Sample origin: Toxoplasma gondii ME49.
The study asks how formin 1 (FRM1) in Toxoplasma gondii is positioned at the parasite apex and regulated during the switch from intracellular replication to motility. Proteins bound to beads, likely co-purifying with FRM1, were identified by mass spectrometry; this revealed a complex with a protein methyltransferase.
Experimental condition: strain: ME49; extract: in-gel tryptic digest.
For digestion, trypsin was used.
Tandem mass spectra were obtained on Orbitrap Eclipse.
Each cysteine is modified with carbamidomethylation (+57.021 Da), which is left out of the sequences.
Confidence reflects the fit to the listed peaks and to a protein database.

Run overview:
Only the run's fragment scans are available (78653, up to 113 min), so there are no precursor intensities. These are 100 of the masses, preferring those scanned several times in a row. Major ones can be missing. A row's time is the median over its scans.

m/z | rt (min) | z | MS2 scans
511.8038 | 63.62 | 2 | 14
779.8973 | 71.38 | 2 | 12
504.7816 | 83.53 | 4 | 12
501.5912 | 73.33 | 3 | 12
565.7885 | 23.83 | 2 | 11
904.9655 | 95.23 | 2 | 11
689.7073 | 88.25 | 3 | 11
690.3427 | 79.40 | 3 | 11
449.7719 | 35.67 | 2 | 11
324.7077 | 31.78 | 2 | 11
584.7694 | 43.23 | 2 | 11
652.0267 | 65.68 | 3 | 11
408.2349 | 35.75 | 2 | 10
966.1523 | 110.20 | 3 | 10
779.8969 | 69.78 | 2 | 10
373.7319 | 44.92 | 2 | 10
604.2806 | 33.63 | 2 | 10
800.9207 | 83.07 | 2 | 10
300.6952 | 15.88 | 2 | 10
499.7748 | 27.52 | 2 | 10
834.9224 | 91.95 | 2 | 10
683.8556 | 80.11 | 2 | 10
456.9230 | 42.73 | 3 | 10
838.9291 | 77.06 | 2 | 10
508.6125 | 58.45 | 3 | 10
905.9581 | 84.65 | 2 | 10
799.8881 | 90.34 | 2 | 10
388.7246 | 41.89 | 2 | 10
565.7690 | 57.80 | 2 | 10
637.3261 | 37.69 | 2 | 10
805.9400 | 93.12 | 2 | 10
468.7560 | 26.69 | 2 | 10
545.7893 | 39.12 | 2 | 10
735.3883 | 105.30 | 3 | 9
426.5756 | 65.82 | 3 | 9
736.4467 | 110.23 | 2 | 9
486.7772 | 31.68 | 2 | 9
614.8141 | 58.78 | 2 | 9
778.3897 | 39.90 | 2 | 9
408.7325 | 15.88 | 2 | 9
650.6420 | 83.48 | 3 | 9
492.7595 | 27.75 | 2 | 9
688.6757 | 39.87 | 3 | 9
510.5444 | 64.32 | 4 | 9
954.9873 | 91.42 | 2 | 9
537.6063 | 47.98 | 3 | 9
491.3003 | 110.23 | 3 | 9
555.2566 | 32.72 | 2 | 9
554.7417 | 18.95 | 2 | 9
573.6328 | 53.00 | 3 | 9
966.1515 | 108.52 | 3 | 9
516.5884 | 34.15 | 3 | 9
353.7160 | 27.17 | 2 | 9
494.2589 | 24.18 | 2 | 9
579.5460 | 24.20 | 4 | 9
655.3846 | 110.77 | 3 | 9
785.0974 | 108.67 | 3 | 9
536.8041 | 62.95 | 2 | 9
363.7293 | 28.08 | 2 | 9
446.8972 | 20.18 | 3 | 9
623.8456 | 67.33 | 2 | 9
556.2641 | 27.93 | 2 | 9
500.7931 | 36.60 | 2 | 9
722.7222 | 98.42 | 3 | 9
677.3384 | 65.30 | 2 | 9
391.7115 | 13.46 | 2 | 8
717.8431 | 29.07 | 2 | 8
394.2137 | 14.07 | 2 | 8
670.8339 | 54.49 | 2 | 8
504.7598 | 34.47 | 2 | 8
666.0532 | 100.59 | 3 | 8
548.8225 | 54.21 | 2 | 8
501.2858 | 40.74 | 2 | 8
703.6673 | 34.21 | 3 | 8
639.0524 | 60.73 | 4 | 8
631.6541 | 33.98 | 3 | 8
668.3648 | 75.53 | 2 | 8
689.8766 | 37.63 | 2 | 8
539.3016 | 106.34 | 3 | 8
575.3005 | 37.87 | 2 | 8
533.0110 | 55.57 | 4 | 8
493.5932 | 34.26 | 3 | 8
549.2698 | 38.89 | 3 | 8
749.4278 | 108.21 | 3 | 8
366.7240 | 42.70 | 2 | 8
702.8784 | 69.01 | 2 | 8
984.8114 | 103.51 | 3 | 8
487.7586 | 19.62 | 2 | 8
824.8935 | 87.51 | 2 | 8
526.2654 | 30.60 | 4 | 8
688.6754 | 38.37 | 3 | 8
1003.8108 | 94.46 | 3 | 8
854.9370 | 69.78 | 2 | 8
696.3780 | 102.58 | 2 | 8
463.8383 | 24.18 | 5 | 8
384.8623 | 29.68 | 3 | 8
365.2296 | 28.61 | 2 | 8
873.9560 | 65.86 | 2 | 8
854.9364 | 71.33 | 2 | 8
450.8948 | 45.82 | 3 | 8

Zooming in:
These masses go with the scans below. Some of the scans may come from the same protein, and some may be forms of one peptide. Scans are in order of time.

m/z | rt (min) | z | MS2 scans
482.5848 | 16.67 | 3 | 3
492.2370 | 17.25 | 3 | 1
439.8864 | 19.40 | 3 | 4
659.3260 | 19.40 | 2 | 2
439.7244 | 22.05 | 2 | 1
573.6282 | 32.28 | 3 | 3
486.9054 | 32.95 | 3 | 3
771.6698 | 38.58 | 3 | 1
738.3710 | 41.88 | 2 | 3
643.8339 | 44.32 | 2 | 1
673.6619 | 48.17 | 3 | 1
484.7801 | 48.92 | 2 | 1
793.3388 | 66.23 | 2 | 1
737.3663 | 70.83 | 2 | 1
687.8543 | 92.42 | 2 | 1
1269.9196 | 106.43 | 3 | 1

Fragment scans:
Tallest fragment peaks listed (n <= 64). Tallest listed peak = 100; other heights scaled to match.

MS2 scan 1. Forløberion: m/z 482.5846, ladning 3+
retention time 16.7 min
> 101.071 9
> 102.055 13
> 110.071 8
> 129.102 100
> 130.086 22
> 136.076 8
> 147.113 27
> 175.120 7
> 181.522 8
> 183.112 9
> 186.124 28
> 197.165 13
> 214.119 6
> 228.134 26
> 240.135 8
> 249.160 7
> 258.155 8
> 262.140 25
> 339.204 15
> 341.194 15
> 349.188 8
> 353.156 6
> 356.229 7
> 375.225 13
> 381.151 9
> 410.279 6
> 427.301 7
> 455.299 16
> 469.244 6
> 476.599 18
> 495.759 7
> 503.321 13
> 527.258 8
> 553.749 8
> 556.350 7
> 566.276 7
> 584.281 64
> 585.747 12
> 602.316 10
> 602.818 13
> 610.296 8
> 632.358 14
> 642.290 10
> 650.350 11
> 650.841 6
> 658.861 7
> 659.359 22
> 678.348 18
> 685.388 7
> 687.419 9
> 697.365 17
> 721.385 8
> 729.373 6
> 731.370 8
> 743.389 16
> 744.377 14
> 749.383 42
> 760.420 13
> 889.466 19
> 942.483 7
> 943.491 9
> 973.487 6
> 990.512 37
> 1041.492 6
Peak identities: 147.113: y1 +K; 341.194: y3 +HG; 527.258: y5 +AD; 584.281: y6 +G; 697.365: y7 +L; 349.188: y7²⁺; 1041.492: y11; 678.348: b6; 749.383: b7 +A; 129.102: y1-H2O; 130.086: y1-NH3; 186.124: y2-H2O; 566.276: y6-H2O; 731.370: b7-H2O; 973.487: b10-NH3; 650.350: a6; 721.385: a7; 381.151: int. GADH; 102.055: imm. E; 110.071: imm. H; 136.076: imm. Y
First choice: KYIESGALGADHGK (almost certain, 99%)

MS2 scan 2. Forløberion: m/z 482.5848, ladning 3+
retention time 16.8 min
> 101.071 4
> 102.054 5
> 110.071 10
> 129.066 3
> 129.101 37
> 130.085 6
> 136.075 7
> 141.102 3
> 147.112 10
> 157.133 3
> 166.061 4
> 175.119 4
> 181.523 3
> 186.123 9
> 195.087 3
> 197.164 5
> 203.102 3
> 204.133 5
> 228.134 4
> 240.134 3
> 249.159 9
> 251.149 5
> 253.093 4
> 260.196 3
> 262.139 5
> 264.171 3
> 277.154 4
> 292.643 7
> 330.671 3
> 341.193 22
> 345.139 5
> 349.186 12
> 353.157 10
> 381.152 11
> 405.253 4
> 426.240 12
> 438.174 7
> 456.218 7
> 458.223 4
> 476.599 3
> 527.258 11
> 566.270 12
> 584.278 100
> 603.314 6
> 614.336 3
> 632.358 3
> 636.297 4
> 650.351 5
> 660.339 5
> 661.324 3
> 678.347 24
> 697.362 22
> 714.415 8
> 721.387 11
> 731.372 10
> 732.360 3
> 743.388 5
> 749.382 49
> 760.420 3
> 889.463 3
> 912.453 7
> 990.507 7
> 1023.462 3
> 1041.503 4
The same precursor as scan 1 and at about the same time. Recurring here: that scan's b7, y1, y3, y5, y6, y7, y7²⁺ and y11.
Peak identities: 147.112: y1 +K; 204.133: y2 +G; 341.193: y3 +H; 456.218: y4 +D; 527.258: y5 +A; 584.278: y6 +G; 292.643: y6²⁺; 697.362: y7 +L; 349.186: y7²⁺; 912.453: y10 +SGA; 1041.503: y11 +E; 405.253: b3 +KYI; 678.347: b6 +ESG; 749.382: b7 +A; 129.101: y1-H2O; 130.085: y1-NH3; 186.123: y2-H2O; 566.270: y6-H2O; 603.314: b5-H2O; 660.339: b6-H2O; 661.324: b6-NH3; 330.671: b6-H2O²⁺; 731.372: b7-H2O; 732.360: b7-NH3; 264.171: a2; 650.351: a6; 721.387: a7; 101.071: int. GA-CO; 129.066: int. GA; 195.087: int. HG; 249.159: int. YI-CO; 253.093: int. DH; 277.154: int. YI; 345.139: int. ESGA; 381.152: int. GADH; 102.054: imm. E; 110.071: imm. H; 136.075: imm. Y
First choice: KYIESGALGADHGK (almost certain, 99%)

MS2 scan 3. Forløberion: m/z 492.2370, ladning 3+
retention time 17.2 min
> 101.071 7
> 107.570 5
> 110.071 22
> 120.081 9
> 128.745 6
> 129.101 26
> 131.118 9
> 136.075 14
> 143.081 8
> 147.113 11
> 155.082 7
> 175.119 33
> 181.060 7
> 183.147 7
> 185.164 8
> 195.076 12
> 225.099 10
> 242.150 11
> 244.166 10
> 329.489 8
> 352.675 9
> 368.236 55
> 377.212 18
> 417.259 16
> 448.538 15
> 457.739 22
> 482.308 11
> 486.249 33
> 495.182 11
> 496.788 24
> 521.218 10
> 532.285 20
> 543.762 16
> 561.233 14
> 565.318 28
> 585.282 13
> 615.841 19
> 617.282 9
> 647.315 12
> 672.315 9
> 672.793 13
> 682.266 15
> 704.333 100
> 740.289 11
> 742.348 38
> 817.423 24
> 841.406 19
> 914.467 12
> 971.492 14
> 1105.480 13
Peak identities: 175.119: y1 +R; 417.259: y3 +NK; 532.285: y4 +D; 647.315: y5 +D; 704.333: y6 +G; 352.675: y6²⁺; 817.423: y7 +L; 914.467: y8 +P; 457.739: y8²⁺; 971.492: y9 +G; 486.249: y9²⁺; 543.762: y10²⁺ +D; 617.282: y11²⁺ +M[+15.9949]; 242.150: b2 +IQ; 561.233: b5 +M[+15.9949]DG; 585.282: y11-CH4SO²⁺; 672.793: y12-NH3²⁺; 155.082: int. GP; 101.071: imm. Q
First choice: IQM[+15.9949]DGPLGDDNKR (almost certain, 99%)

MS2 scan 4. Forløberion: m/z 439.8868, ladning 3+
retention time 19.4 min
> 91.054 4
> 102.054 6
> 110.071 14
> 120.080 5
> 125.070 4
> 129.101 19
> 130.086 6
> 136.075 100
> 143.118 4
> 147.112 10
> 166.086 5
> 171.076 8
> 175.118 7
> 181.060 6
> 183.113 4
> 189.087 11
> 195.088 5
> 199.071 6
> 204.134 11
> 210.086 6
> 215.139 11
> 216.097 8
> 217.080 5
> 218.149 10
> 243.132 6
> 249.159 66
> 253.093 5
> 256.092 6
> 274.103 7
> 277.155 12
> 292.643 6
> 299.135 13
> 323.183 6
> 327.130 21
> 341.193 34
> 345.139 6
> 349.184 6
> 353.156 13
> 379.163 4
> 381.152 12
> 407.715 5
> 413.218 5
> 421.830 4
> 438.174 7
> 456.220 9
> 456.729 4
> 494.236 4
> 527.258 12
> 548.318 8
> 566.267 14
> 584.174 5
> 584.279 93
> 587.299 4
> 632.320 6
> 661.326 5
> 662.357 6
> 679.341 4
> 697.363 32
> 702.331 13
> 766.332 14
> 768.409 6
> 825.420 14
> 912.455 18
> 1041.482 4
Against scan 1, the neutral mass is about 128.09 Da lighter. Shared peaks include that scan's y1, y3, y5, y6, y7, y7²⁺ and y11.
Peak identities: 147.112: y1 +K; 204.134: y2 +G; 341.193: y3 +H; 456.220: y4 +D; 527.258: y5 +A; 584.279: y6 +G; 292.643: y6²⁺; 697.363: y7 +L; 349.184: y7²⁺; 768.409: y8 +A; 825.420: y9 +G; 413.218: y9²⁺; 912.455: y10 +S; 456.729: y10²⁺; 1041.482: y11 +E; 277.155: b2 +YI; 129.101: y1-H2O; 130.086: y1-NH3; 323.183: y3-H2O; 566.267: y6-H2O; 249.159: a2; 189.087: int. ES-CO; 195.088: int. HG; 199.071: int. ES-H2O; 215.139: int. IE-CO; 216.097: int. SGA; 217.080: int. ES; 243.132: int. IE; 253.093: int. DH; 256.092: int. ESG-H2O; 274.103: int. ESG; 345.139: int. ESGA; 381.152: int. GADH; 102.054: imm. E; 110.071: imm. H; 136.075: imm. Y
First choice: YIESGALGADHGK (almost certain, 99%)

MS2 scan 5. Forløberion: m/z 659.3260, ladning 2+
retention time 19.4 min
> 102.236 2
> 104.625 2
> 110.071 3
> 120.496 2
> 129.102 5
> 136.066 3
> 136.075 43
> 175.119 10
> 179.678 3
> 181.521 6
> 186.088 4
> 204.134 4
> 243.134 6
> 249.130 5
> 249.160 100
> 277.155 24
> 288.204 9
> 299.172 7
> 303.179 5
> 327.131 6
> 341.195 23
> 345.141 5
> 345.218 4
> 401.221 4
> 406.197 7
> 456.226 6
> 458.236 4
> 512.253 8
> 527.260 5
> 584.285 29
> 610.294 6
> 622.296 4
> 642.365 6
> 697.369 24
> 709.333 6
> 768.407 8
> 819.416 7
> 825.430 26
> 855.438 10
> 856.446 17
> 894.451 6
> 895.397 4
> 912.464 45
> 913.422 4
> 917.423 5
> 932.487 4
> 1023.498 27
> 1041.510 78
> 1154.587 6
The same neutral mass as scan 4, at another charge and at about the same time. The peaks in common include scan 4's y3, y4, y5, y6, y7, y8, y9 and y10.
Peak identities: 204.134: y2 +GK; 341.195: y3 +H; 456.226: y4 +D; 527.260: y5 +A; 584.285: y6 +G; 697.369: y7 +L; 768.407: y8 +A; 825.430: y9 +G; 912.464: y10 +S; 1041.510: y11 +E; 1154.587: y12 +I; 277.155: b2 +YI; 406.197: b3 +E; 129.102: y1-H2O; 894.451: y10-H2O; 1023.498: y11-H2O; 512.253: y11-H2O²⁺; 249.160: a2; 243.134: int. IE; 299.172: int. GALG; 345.141: int. ESGA; 110.071: imm. H; 136.075: imm. Y
First choice: YIESGALGADHGK (almost certain, 99%)

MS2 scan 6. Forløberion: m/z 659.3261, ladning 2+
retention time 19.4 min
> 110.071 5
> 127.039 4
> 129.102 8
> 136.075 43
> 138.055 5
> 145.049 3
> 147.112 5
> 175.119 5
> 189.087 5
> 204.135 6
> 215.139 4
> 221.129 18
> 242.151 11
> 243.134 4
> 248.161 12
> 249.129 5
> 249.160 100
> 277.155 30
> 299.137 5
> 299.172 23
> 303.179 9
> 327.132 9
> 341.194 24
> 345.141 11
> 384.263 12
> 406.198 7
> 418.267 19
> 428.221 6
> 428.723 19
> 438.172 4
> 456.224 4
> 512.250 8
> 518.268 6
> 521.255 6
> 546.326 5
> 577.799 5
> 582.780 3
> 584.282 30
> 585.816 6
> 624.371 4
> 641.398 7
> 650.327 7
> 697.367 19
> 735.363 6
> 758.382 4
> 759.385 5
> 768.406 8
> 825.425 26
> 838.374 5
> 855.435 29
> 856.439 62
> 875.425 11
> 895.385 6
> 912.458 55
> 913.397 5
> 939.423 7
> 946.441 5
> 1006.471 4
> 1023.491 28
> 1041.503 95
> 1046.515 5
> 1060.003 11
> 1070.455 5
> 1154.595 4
The same precursor as scan 5 and at about the same time. Recurring here: scan 5's y4, y6, y7, y8, y9, y10, y11 and y12.
Peak identities: 147.112: y1 +K; 204.135: y2 +G; 341.194: y3 +H; 456.224: y4 +D; 584.282: y6 +GA; 697.367: y7 +L; 768.406: y8 +A; 825.425: y9 +G; 912.458: y10 +S; 1041.503: y11 +E; 521.255: y11²⁺; 1154.595: y12 +I; 577.799: y12²⁺; 277.155: b2 +YI; 406.198: b3 +E; 129.102: y1-H2O; 1023.491: y11-H2O; 512.250: y11-H2O²⁺; 249.160: a2; 650.327: p-H2O²⁺; 215.139: int. IE-CO; 242.151: int. GAL; 243.134: int. IE; 299.172: int. GALG; 345.141: int. ESGA; 110.071: imm. H; 136.075: imm. Y
First choice: YIESGALGADHGK (almost certain, 99%)

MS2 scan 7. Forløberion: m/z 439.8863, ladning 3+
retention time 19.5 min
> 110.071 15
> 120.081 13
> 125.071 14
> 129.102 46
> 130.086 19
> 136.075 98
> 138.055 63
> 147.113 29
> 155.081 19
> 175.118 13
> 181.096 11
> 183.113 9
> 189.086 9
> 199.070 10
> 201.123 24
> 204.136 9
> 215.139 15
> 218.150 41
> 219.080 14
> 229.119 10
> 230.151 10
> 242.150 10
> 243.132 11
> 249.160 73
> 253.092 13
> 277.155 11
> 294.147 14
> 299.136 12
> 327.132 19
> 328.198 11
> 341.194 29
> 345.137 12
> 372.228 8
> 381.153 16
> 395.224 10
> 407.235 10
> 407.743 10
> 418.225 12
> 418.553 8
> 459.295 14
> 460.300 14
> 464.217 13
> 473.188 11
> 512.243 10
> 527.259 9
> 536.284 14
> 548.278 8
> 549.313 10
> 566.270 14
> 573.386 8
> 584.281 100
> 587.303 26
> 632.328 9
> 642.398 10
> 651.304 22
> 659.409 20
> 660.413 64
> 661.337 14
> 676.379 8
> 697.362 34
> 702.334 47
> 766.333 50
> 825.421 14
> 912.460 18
The same neutral mass as scan 5, in a different charge state and at about the same time. Recurring here: that scan's b2, y2, y3, y5, y6, y7, y9 and y10.
Peak identities: 147.113: y1 +K; 204.136: y2 +G; 341.194: y3 +H; 527.259: y5 +AD; 584.281: y6 +G; 697.362: y7 +L; 825.421: y9 +GA; 912.460: y10 +S; 277.155: b2 +YI; 129.102: y1-H2O; 130.086: y1-NH3; 566.270: y6-H2O; 512.243: y11-H2O²⁺; 249.160: a2; 242.150: int. GAL; 381.153: int. GADH; 110.071: imm. H; 136.075: imm. Y
First choice: YIESGALGADHGK (almost certain, 99%)
Probable second peptide in the scan: LDDELM[+15.9949]K, 2+, precursor 440.21. Ions: 229.119: b2; 294.147: y2; 407.235: y3; 473.188: b4; 651.304: y5; 766.333: y6

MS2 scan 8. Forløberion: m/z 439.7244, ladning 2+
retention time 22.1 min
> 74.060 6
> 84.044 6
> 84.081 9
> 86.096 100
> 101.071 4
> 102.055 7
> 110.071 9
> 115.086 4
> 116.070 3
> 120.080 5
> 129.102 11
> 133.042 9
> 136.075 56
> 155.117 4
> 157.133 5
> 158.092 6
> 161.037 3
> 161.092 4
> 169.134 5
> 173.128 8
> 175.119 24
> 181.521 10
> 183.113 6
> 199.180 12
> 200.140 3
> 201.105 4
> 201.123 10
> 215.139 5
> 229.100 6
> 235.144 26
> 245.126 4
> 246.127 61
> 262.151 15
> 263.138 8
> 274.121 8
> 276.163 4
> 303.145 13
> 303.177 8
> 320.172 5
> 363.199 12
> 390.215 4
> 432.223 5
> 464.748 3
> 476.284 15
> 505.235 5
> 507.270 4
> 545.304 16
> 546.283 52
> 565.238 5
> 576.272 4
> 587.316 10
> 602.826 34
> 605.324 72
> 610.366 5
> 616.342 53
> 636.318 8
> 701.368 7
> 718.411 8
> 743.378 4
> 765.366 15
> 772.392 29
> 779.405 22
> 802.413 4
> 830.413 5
Peak identities: 175.119: y1 +R; 276.163: y2 +T; 363.199: y3 +S; 476.284: y4 +I; 605.324: y5 +E; 718.411: y6 +I; 274.121: b2 +CI; 158.092: y1-NH3; 587.316: y5-H2O; 133.042: a1; 246.127: a2; 74.060: imm. T; 84.044: imm. E-H2O; 86.096: imm. L/I; 102.055: imm. E
First choice: CIEISTR (almost certain, 99%)
Probable second peptide in the scan: VYALEQR, 2+, precursor 439.74. Ions: 263.138: b2; 303.177: y2; 432.223: y3; 545.304: y4; 616.342: y5; 779.405: y6

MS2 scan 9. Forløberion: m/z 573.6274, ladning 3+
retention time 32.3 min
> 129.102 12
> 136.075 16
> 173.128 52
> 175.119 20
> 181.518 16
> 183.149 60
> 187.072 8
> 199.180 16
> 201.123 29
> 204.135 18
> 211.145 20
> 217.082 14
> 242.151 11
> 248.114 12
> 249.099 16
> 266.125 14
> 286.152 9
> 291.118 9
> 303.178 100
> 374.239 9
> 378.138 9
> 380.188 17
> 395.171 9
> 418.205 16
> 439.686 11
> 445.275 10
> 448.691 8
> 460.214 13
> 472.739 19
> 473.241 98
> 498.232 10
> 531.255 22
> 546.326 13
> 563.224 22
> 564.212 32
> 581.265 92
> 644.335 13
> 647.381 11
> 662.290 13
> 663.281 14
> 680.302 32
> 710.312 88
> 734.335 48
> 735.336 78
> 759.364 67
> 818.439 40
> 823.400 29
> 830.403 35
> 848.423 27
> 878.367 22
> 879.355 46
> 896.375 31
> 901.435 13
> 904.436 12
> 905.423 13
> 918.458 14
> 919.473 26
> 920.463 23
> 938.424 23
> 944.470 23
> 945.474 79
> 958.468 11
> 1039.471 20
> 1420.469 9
Peak identities: 204.135: y2 +GK; 374.239: y4 +AV; 445.275: y5 +A; 546.326: y6 +T; 647.381: y7 +T; 818.439: y9 +GN; 460.214: b4; 531.255: b5 +A; 266.125: b5²⁺; 644.335: b6 +L; 759.364: b7 +D; 380.188: b7²⁺; 830.403: b8 +A; 901.435: b9 +A; 958.468: b10 +G; 129.102: y1-H2O
First choice: SRTDALDAAGNTTAAVGK (almost certain, 99%)

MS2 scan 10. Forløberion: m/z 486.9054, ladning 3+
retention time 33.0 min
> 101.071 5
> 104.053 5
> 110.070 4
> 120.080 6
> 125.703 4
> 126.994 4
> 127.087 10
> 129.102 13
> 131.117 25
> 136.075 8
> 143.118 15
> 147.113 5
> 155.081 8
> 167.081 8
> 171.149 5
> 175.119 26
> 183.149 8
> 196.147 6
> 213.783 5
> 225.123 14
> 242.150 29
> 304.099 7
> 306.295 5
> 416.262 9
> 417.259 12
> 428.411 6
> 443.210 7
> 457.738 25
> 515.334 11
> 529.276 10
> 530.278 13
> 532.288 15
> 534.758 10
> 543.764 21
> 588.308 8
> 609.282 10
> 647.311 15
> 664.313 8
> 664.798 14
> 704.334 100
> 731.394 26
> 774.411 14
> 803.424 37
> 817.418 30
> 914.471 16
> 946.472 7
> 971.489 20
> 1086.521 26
Against scan 3, the neutral mass is about 15.99 Da lighter. Recurring here: that scan's y4, y5, y6, y7, y8, y8²⁺, y9 and y10²⁺. Moved by the same mass, divided by the ion's charge: scan 3's y11²⁺ to 609.282.
Peak identities: 175.119: y1 +R; 417.259: y3 +NK; 532.288: y4 +D; 647.311: y5 +D; 704.334: y6 +G; 817.418: y7 +L; 914.471: y8 +P; 457.738: y8²⁺; 971.489: y9 +G; 1086.521: y10 +D; 543.764: y10²⁺; 609.282: y11²⁺ +M; 242.150: b2 +IQ; 534.758: y10-H2O²⁺; 664.313: y12-H2O²⁺; 664.798: y12-NH3²⁺; 225.123: b2-NH3; 127.087: int. GP-CO; 155.081: int. GP; 304.099: int. MDG; 101.071: imm. Q; 104.053: imm. M
First choice: IQMDGPLGDDNKR (almost certain, 99%)

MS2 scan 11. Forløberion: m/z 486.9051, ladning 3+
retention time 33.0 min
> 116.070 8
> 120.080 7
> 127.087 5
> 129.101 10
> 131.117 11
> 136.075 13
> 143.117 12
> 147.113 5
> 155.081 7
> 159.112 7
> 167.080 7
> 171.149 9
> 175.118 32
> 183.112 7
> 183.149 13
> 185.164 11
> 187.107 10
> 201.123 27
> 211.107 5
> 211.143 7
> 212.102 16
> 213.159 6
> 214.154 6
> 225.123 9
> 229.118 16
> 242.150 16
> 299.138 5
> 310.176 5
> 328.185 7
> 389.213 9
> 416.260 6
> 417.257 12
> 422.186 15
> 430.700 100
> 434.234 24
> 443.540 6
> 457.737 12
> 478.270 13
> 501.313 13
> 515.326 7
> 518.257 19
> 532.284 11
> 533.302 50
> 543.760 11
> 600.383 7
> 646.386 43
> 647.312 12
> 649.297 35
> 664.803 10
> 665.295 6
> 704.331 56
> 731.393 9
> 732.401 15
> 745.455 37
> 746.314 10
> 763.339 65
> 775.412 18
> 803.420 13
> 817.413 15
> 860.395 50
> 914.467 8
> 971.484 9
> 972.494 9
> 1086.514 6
Same precursor as scan 10 and at about the same time. Recurring here: that scan's y5, y6, y7, y8, y8²⁺, y9, y10 and y10²⁺.
Peak identities: 175.118: y1 +R; 417.257: y3 +NK; 532.284: y4 +D; 647.312: y5 +D; 704.331: y6 +G; 817.413: y7 +L; 914.467: y8 +P; 457.737: y8²⁺; 971.484: y9 +G; 1086.514: y10 +D; 543.760: y10²⁺; 242.150: b2 +IQ; 664.803: y12-NH3²⁺; 225.123: b2-NH3; 214.154: a2; 972.494: y9 isotope
First choice: IQMDGPLGDDNKR (almost certain, 99%)
Probable second peptide in the scan: IPNMEVDR, 2+, precursor 487.24. Ions: 211.143: b2; 389.213: y3; 518.257: y4; 649.297: y5; 763.339: y6; 860.395: y7

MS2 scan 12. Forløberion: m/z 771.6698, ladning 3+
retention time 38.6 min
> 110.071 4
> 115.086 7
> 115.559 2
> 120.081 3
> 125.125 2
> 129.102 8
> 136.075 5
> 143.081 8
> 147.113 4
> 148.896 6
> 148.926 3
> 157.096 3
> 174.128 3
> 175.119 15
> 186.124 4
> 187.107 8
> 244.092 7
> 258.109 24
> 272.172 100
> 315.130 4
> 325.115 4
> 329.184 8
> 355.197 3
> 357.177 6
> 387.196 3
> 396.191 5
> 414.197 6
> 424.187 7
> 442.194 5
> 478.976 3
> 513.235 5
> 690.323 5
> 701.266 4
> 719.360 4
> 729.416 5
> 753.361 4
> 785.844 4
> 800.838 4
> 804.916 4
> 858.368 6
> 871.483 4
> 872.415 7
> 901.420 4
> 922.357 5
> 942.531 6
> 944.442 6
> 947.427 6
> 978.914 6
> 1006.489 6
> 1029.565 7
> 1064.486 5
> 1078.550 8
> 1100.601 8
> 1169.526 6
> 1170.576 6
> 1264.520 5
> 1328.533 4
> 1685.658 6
Peak identities: 175.119: y1 +R; 272.172: y2 +P; 387.196: y3 +D; 922.357: y8; 800.838: y14²⁺; 978.914: y18²⁺; 143.081: b2 +AA; 258.109: b3 +D; 357.177: b4 +V; 414.197: b5 +G; 701.266: y6-NH3; 396.191: b5-H2O; 115.086: a2; 329.184: a4; 129.102: int. VG-CO; 157.096: int. VG; 186.124: int. GK; 244.092: int. NE; 136.075: imm. Y
First choice: AADVGADLSGKNEYGM[+15.9949]SEDDPR (highly likely, 90%)

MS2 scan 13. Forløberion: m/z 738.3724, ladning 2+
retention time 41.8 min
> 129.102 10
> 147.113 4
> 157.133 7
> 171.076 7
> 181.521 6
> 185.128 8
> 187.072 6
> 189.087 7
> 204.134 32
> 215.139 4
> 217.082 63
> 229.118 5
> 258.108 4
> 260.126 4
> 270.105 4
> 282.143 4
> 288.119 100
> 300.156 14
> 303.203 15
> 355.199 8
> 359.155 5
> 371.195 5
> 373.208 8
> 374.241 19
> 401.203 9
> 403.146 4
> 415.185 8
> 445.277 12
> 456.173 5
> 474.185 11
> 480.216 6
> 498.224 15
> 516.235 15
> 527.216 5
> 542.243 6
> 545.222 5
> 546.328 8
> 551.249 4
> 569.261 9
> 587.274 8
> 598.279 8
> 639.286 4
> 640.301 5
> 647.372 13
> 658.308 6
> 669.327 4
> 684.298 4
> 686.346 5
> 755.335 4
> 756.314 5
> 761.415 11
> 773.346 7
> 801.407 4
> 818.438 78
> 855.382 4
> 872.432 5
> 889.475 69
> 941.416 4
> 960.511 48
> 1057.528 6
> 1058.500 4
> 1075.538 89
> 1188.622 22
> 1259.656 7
Relative to scan 9, this peptide measures about 243.13 Da lighter. The peaks in common include scan 9's y2, y4, y5, y6, y7 and y9. Shifted by that mass: scan 9's b4 to 217.082 (b2 here), b5 to 288.119 (b3 here), b6 to 401.203 (b4 here), b7 to 516.235 (b5 here), b9 to 658.308 (b7 here).
Peak identities: 147.113: y1 +K; 204.134: y2 +G; 303.203: y3 +V; 374.241: y4 +A; 445.277: y5 +A; 546.328: y6 +T; 647.372: y7 +T; 761.415: y8 +N; 818.438: y9 +G; 889.475: y10 +A; 960.511: y11 +A; 1075.538: y12 +D; 1188.622: y13 +L; 1259.656: y14 +A; 217.082: b2 +TD; 288.119: b3 +A; 401.203: b4 +L; 516.235: b5 +D; 658.308: b7 +AA; 129.102: y1-H2O; 801.407: y9-NH3; 1057.528: y12-H2O; 270.105: b3-H2O; 498.224: b5-H2O; 569.261: b6-H2O; 640.301: b7-H2O; 189.087: a2; 260.126: a3; 373.208: a4; 157.133: int. AL-CO; 185.128: int. AL; 187.072: int. DA; 229.118: int. LD; 258.108: int. DAA; 300.156: int. DAL; 371.195: int. ALDA; 415.185: int. DALD
First choice: TDALDAAGNTTAAVGK (almost certain, 99%)

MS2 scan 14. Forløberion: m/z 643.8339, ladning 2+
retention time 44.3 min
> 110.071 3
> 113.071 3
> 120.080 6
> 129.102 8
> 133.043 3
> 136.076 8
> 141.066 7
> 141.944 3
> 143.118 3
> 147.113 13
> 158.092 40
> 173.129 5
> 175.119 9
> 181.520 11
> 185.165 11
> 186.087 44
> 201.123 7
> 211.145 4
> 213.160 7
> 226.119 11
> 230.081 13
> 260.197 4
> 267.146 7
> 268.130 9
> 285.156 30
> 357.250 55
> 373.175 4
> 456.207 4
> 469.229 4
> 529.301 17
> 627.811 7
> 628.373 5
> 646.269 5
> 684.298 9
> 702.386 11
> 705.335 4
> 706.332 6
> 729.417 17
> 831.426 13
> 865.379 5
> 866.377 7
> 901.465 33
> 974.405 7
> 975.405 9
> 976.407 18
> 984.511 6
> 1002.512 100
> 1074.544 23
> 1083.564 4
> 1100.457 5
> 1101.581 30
Peak identities: 147.113: y1 +K; 260.197: y2 +L; 357.250: y3 +P; 529.301: y5 +GD; 628.373: y6 +V; 729.417: y7 +T; 901.465: y9 +GD; 1002.512: y10 +T; 1101.581: y11 +V; 186.087: b2 +NA; 285.156: b3 +V; 129.102: y1-H2O; 984.511: y10-H2O; 1083.564: y11-H2O; 267.146: b3-H2O; 268.130: b3-NH3; 158.092: a2; 173.129: int. VT-CO; 201.123: int. VT; 211.145: int. PL; 373.175: int. VTGD
First choice: NAVTGDTVGDPLK (almost certain, 99%)

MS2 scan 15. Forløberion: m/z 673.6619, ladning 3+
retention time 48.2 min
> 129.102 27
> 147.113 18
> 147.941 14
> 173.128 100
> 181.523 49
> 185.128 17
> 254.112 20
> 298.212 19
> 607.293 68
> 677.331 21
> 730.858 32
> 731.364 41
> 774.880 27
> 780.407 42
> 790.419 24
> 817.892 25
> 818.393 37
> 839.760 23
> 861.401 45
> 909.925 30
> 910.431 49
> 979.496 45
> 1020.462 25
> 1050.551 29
Peak identities: 147.113: y1 +K; 677.331: y6; 790.419: y7 +L; 1020.462: y9 +DD; 730.858: y13²⁺; 817.892: y15²⁺ +SS; 861.401: y16²⁺ +S; 909.925: y17²⁺ +P; 129.102: y1-H2O; 173.128: a2; 731.364: y13²⁺ isotope; 818.393: y15²⁺ isotope; 910.431: y17²⁺ isotope
First choice: SLPSSSPSQKDDLADCLAK (highly likely, 90%)

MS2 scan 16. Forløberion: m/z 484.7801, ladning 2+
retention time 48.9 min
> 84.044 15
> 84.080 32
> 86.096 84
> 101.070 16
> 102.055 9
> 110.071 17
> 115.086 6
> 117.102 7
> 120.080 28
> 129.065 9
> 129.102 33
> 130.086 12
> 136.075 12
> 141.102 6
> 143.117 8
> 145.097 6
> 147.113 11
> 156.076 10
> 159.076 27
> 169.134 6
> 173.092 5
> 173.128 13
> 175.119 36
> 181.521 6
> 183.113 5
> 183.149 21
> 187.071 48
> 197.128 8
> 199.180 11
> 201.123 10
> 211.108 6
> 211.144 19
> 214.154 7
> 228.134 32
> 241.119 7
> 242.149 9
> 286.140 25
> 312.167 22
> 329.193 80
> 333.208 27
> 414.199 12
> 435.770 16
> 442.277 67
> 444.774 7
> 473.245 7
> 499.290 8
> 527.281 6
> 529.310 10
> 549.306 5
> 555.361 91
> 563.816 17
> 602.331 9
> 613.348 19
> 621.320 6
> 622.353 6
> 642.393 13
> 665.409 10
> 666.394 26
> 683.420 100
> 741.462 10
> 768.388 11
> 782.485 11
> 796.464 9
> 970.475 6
Peak identities: 175.119: y1 +R; 329.193: y3 +PG; 442.277: y4 +I; 555.361: y5 +I; 683.420: y6 +Q; 782.485: y7 +V; 187.071: b2 +DA; 286.140: b3 +V; 414.199: b4 +Q; 527.281: b5 +I; 312.167: y3-NH3; 666.394: y6-NH3; 622.353: b6-H2O; 159.076: a2; 499.290: a5; 183.149: int. IP-CO; 211.144: int. IP; 214.154: int. QI-CO; 228.134: int. VQ; 242.149: int. QI; 84.044: imm. Q-NH3; 86.096: imm. L/I; 101.070: imm. Q
First choice: DAVQIIPGR (almost certain, 99%)

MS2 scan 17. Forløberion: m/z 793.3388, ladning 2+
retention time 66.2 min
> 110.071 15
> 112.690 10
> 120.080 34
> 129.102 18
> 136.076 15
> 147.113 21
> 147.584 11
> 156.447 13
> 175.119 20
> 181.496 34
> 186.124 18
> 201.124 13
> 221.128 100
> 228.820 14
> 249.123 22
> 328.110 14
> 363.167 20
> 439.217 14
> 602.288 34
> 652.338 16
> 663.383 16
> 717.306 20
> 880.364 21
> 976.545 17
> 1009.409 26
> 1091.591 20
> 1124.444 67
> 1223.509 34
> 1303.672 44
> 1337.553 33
Peak identities: 147.113: y1 +K; 439.217: y3 +YE; 602.288: y4 +Y; 717.306: y5 +D; 880.364: y6 +Y; 1009.409: y7 +E; 1124.444: y8 +D; 1223.509: y9 +V; 1337.553: y10 +N; 249.123: b2 +TF; 363.167: b3 +N; 129.102: y1-H2O; 221.128: a2; 120.080: imm. F; 136.076: imm. Y
First choice: TFNVDEYDYYEK (almost certain, 99%)

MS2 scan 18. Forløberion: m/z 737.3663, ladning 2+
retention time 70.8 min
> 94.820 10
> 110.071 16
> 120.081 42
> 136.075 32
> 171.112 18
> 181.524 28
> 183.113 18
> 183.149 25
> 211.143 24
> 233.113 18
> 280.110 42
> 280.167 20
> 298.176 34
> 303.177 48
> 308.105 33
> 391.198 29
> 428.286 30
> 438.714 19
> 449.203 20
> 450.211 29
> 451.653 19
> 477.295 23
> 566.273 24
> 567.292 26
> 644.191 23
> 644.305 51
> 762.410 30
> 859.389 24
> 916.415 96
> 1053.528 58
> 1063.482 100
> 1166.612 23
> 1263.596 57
Peak identities: 303.177: y2 +QR; 644.305: y5 +PED; 859.389: y7 +TN; 916.415: y8 +G; 1063.482: y9 +F; 1263.596: y11 +SL; 211.143: b2 +LP; 298.176: b3 +S; 280.167: b3-H2O; 183.149: a2; 120.081: imm. F
First choice: LPSLFGTNPEDQR (highly likely, 90%)

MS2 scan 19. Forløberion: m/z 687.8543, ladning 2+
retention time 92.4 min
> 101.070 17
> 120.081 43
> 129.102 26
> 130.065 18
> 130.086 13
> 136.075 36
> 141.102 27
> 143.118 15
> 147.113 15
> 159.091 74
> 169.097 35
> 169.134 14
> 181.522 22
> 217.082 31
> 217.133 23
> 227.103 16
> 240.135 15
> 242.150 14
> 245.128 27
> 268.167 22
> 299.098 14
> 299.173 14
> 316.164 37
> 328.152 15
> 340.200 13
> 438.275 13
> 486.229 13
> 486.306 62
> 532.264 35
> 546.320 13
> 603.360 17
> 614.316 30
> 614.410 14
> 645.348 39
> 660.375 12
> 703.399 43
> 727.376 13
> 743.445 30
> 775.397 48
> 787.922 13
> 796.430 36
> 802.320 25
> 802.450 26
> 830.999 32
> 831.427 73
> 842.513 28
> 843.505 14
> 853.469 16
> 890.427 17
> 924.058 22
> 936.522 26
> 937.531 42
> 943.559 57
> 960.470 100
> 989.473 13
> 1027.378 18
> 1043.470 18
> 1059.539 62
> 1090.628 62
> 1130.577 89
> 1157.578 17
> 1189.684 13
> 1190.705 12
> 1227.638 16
Peak identities: 532.264: y4; 645.348: y5 +I; 831.427: y6 +W; 960.470: y7 +E; 1059.539: y8 +V; 1130.577: y9 +A; 1227.638: y10 +P; 614.316: y10²⁺; 245.128: b2 +FP; 316.164: b3 +A; 217.133: a2; 268.167: int. PAV; 120.081: imm. F; 159.091: imm. W
First choice: FPAVEWIGWNR (almost certain, 99%)

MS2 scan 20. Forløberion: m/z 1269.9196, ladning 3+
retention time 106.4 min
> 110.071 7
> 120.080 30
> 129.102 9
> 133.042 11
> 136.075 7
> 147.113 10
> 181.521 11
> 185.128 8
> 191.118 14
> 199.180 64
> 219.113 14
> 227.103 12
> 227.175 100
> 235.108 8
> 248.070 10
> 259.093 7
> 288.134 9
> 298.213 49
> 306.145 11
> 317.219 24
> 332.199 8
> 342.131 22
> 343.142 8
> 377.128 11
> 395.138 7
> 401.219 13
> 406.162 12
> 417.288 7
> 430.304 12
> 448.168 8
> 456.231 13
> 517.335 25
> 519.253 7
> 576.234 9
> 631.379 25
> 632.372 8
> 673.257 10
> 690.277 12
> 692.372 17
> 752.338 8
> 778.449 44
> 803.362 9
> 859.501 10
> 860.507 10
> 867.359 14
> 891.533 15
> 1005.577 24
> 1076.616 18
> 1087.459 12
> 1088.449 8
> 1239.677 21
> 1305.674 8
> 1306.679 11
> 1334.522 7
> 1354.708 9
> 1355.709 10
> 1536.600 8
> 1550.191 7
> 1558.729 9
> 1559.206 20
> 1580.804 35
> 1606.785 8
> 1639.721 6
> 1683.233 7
Peak identities: 147.113: y1 +K; 317.219: y3 +GI; 430.304: y4 +L; 517.335: y5 +S; 631.379: y6 +N; 778.449: y7 +F; 891.533: y8 +I; 1005.577: y9 +N; 1076.616: y10 +A; 1239.677: y11 +Y; 1354.708: y12 +D; 1580.804: y14 +PE; 227.175: b2 +IL; 298.213: b3 +A; 129.102: y1-H2O; 1550.191: y29-NH3²⁺; 199.180: a2; 185.128: int. LA; 191.118: int. AF-CO; 219.113: int. AF; 227.103: int. PE; 235.108: int. FS; 248.070: int. SC; 288.134: int. AFS-H2O; 306.145: int. AFS; 332.199: int. LAF; 342.131: int. PED; 377.128: int. FSC-H2O; 395.138: int. FSC; 576.234: int. PEDYA; 690.277: int. PEDYAN; 110.071: imm. H; 120.080: imm. F; 133.042: imm. C(cam); 136.075: imm. Y; 1355.709: y12 isotope
First choice: ILAFSCPSSATGNHDGYSTCTPEDYANIFNSLGIK (highly likely, 90%)

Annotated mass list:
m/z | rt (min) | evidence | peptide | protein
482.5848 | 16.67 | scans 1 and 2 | KYIESGALGADHGK | H(+)-exporting diphosphatase (A0A125YR49)
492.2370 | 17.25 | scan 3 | IQM[+15.9949]DGPLGDDNKR | H(+)-exporting diphosphatase (A0A125YR49)
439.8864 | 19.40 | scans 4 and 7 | YIESGALGADHGK | H(+)-exporting diphosphatase (A0A125YR49)
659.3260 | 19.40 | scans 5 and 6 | YIESGALGADHGK | H(+)-exporting diphosphatase (A0A125YR49)
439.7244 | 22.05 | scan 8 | CIEISTR | H(+)-exporting diphosphatase (A0A125YR49)
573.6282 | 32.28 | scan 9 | SRTDALDAAGNTTAAVGK | H(+)-exporting diphosphatase (A0A125YR49)
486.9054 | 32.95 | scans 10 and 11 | IQMDGPLGDDNKR | H(+)-exporting diphosphatase (A0A125YR49)
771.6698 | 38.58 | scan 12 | AADVGADLSGKNEYGM[+15.9949]SEDDPR | H(+)-exporting diphosphatase (A0A125YR49)
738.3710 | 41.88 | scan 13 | TDALDAAGNTTAAVGK | H(+)-exporting diphosphatase (A0A125YR49)
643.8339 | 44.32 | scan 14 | NAVTGDTVGDPLK | H(+)-exporting diphosphatase (A0A125YR49)
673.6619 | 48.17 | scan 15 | SLPSSSPSQKDDLADCLAK | protein-tyrosine-phosphatase (A0A125YZF0)
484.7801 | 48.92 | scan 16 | DAVQIIPGR | protein-tyrosine-phosphatase (A0A125YZF0)
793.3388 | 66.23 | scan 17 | TFNVDEYDYYEK | protein-tyrosine-phosphatase (A0A125YZF0)
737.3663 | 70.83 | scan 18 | LPSLFGTNPEDQR | H(+)-exporting diphosphatase (A0A125YR49)
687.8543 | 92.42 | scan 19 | FPAVEWIGWNR | protein-tyrosine-phosphatase (A0A125YZF0)
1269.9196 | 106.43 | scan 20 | ILAFSCPSSATGNHDGYSTCTPEDYANIFNSLGIK | protein-tyrosine-phosphatase (A0A125YZF0)

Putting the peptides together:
- Scans 1, 2, 3, 4, 5, 6, 7, 8, 9, 10, 11, 12, 13, 14 and 18: 9 peptides of H(+)-exporting diphosphatase (TGME49_248670, A0A125YR49). These scans cover residues 108-120, 253-265, 295-316, 574-591, 677-683, 742-755 and 762-774 of its 816 residues.
- Scans 15, 16, 17, 19 and 20: 5 peptides of protein-tyrosine-phosphatase (TGME49_314430, A0A125YZF0). These scans cover residues 18-26, 170-181, 195-229, 306-316 and 360-378 of its 479 residues.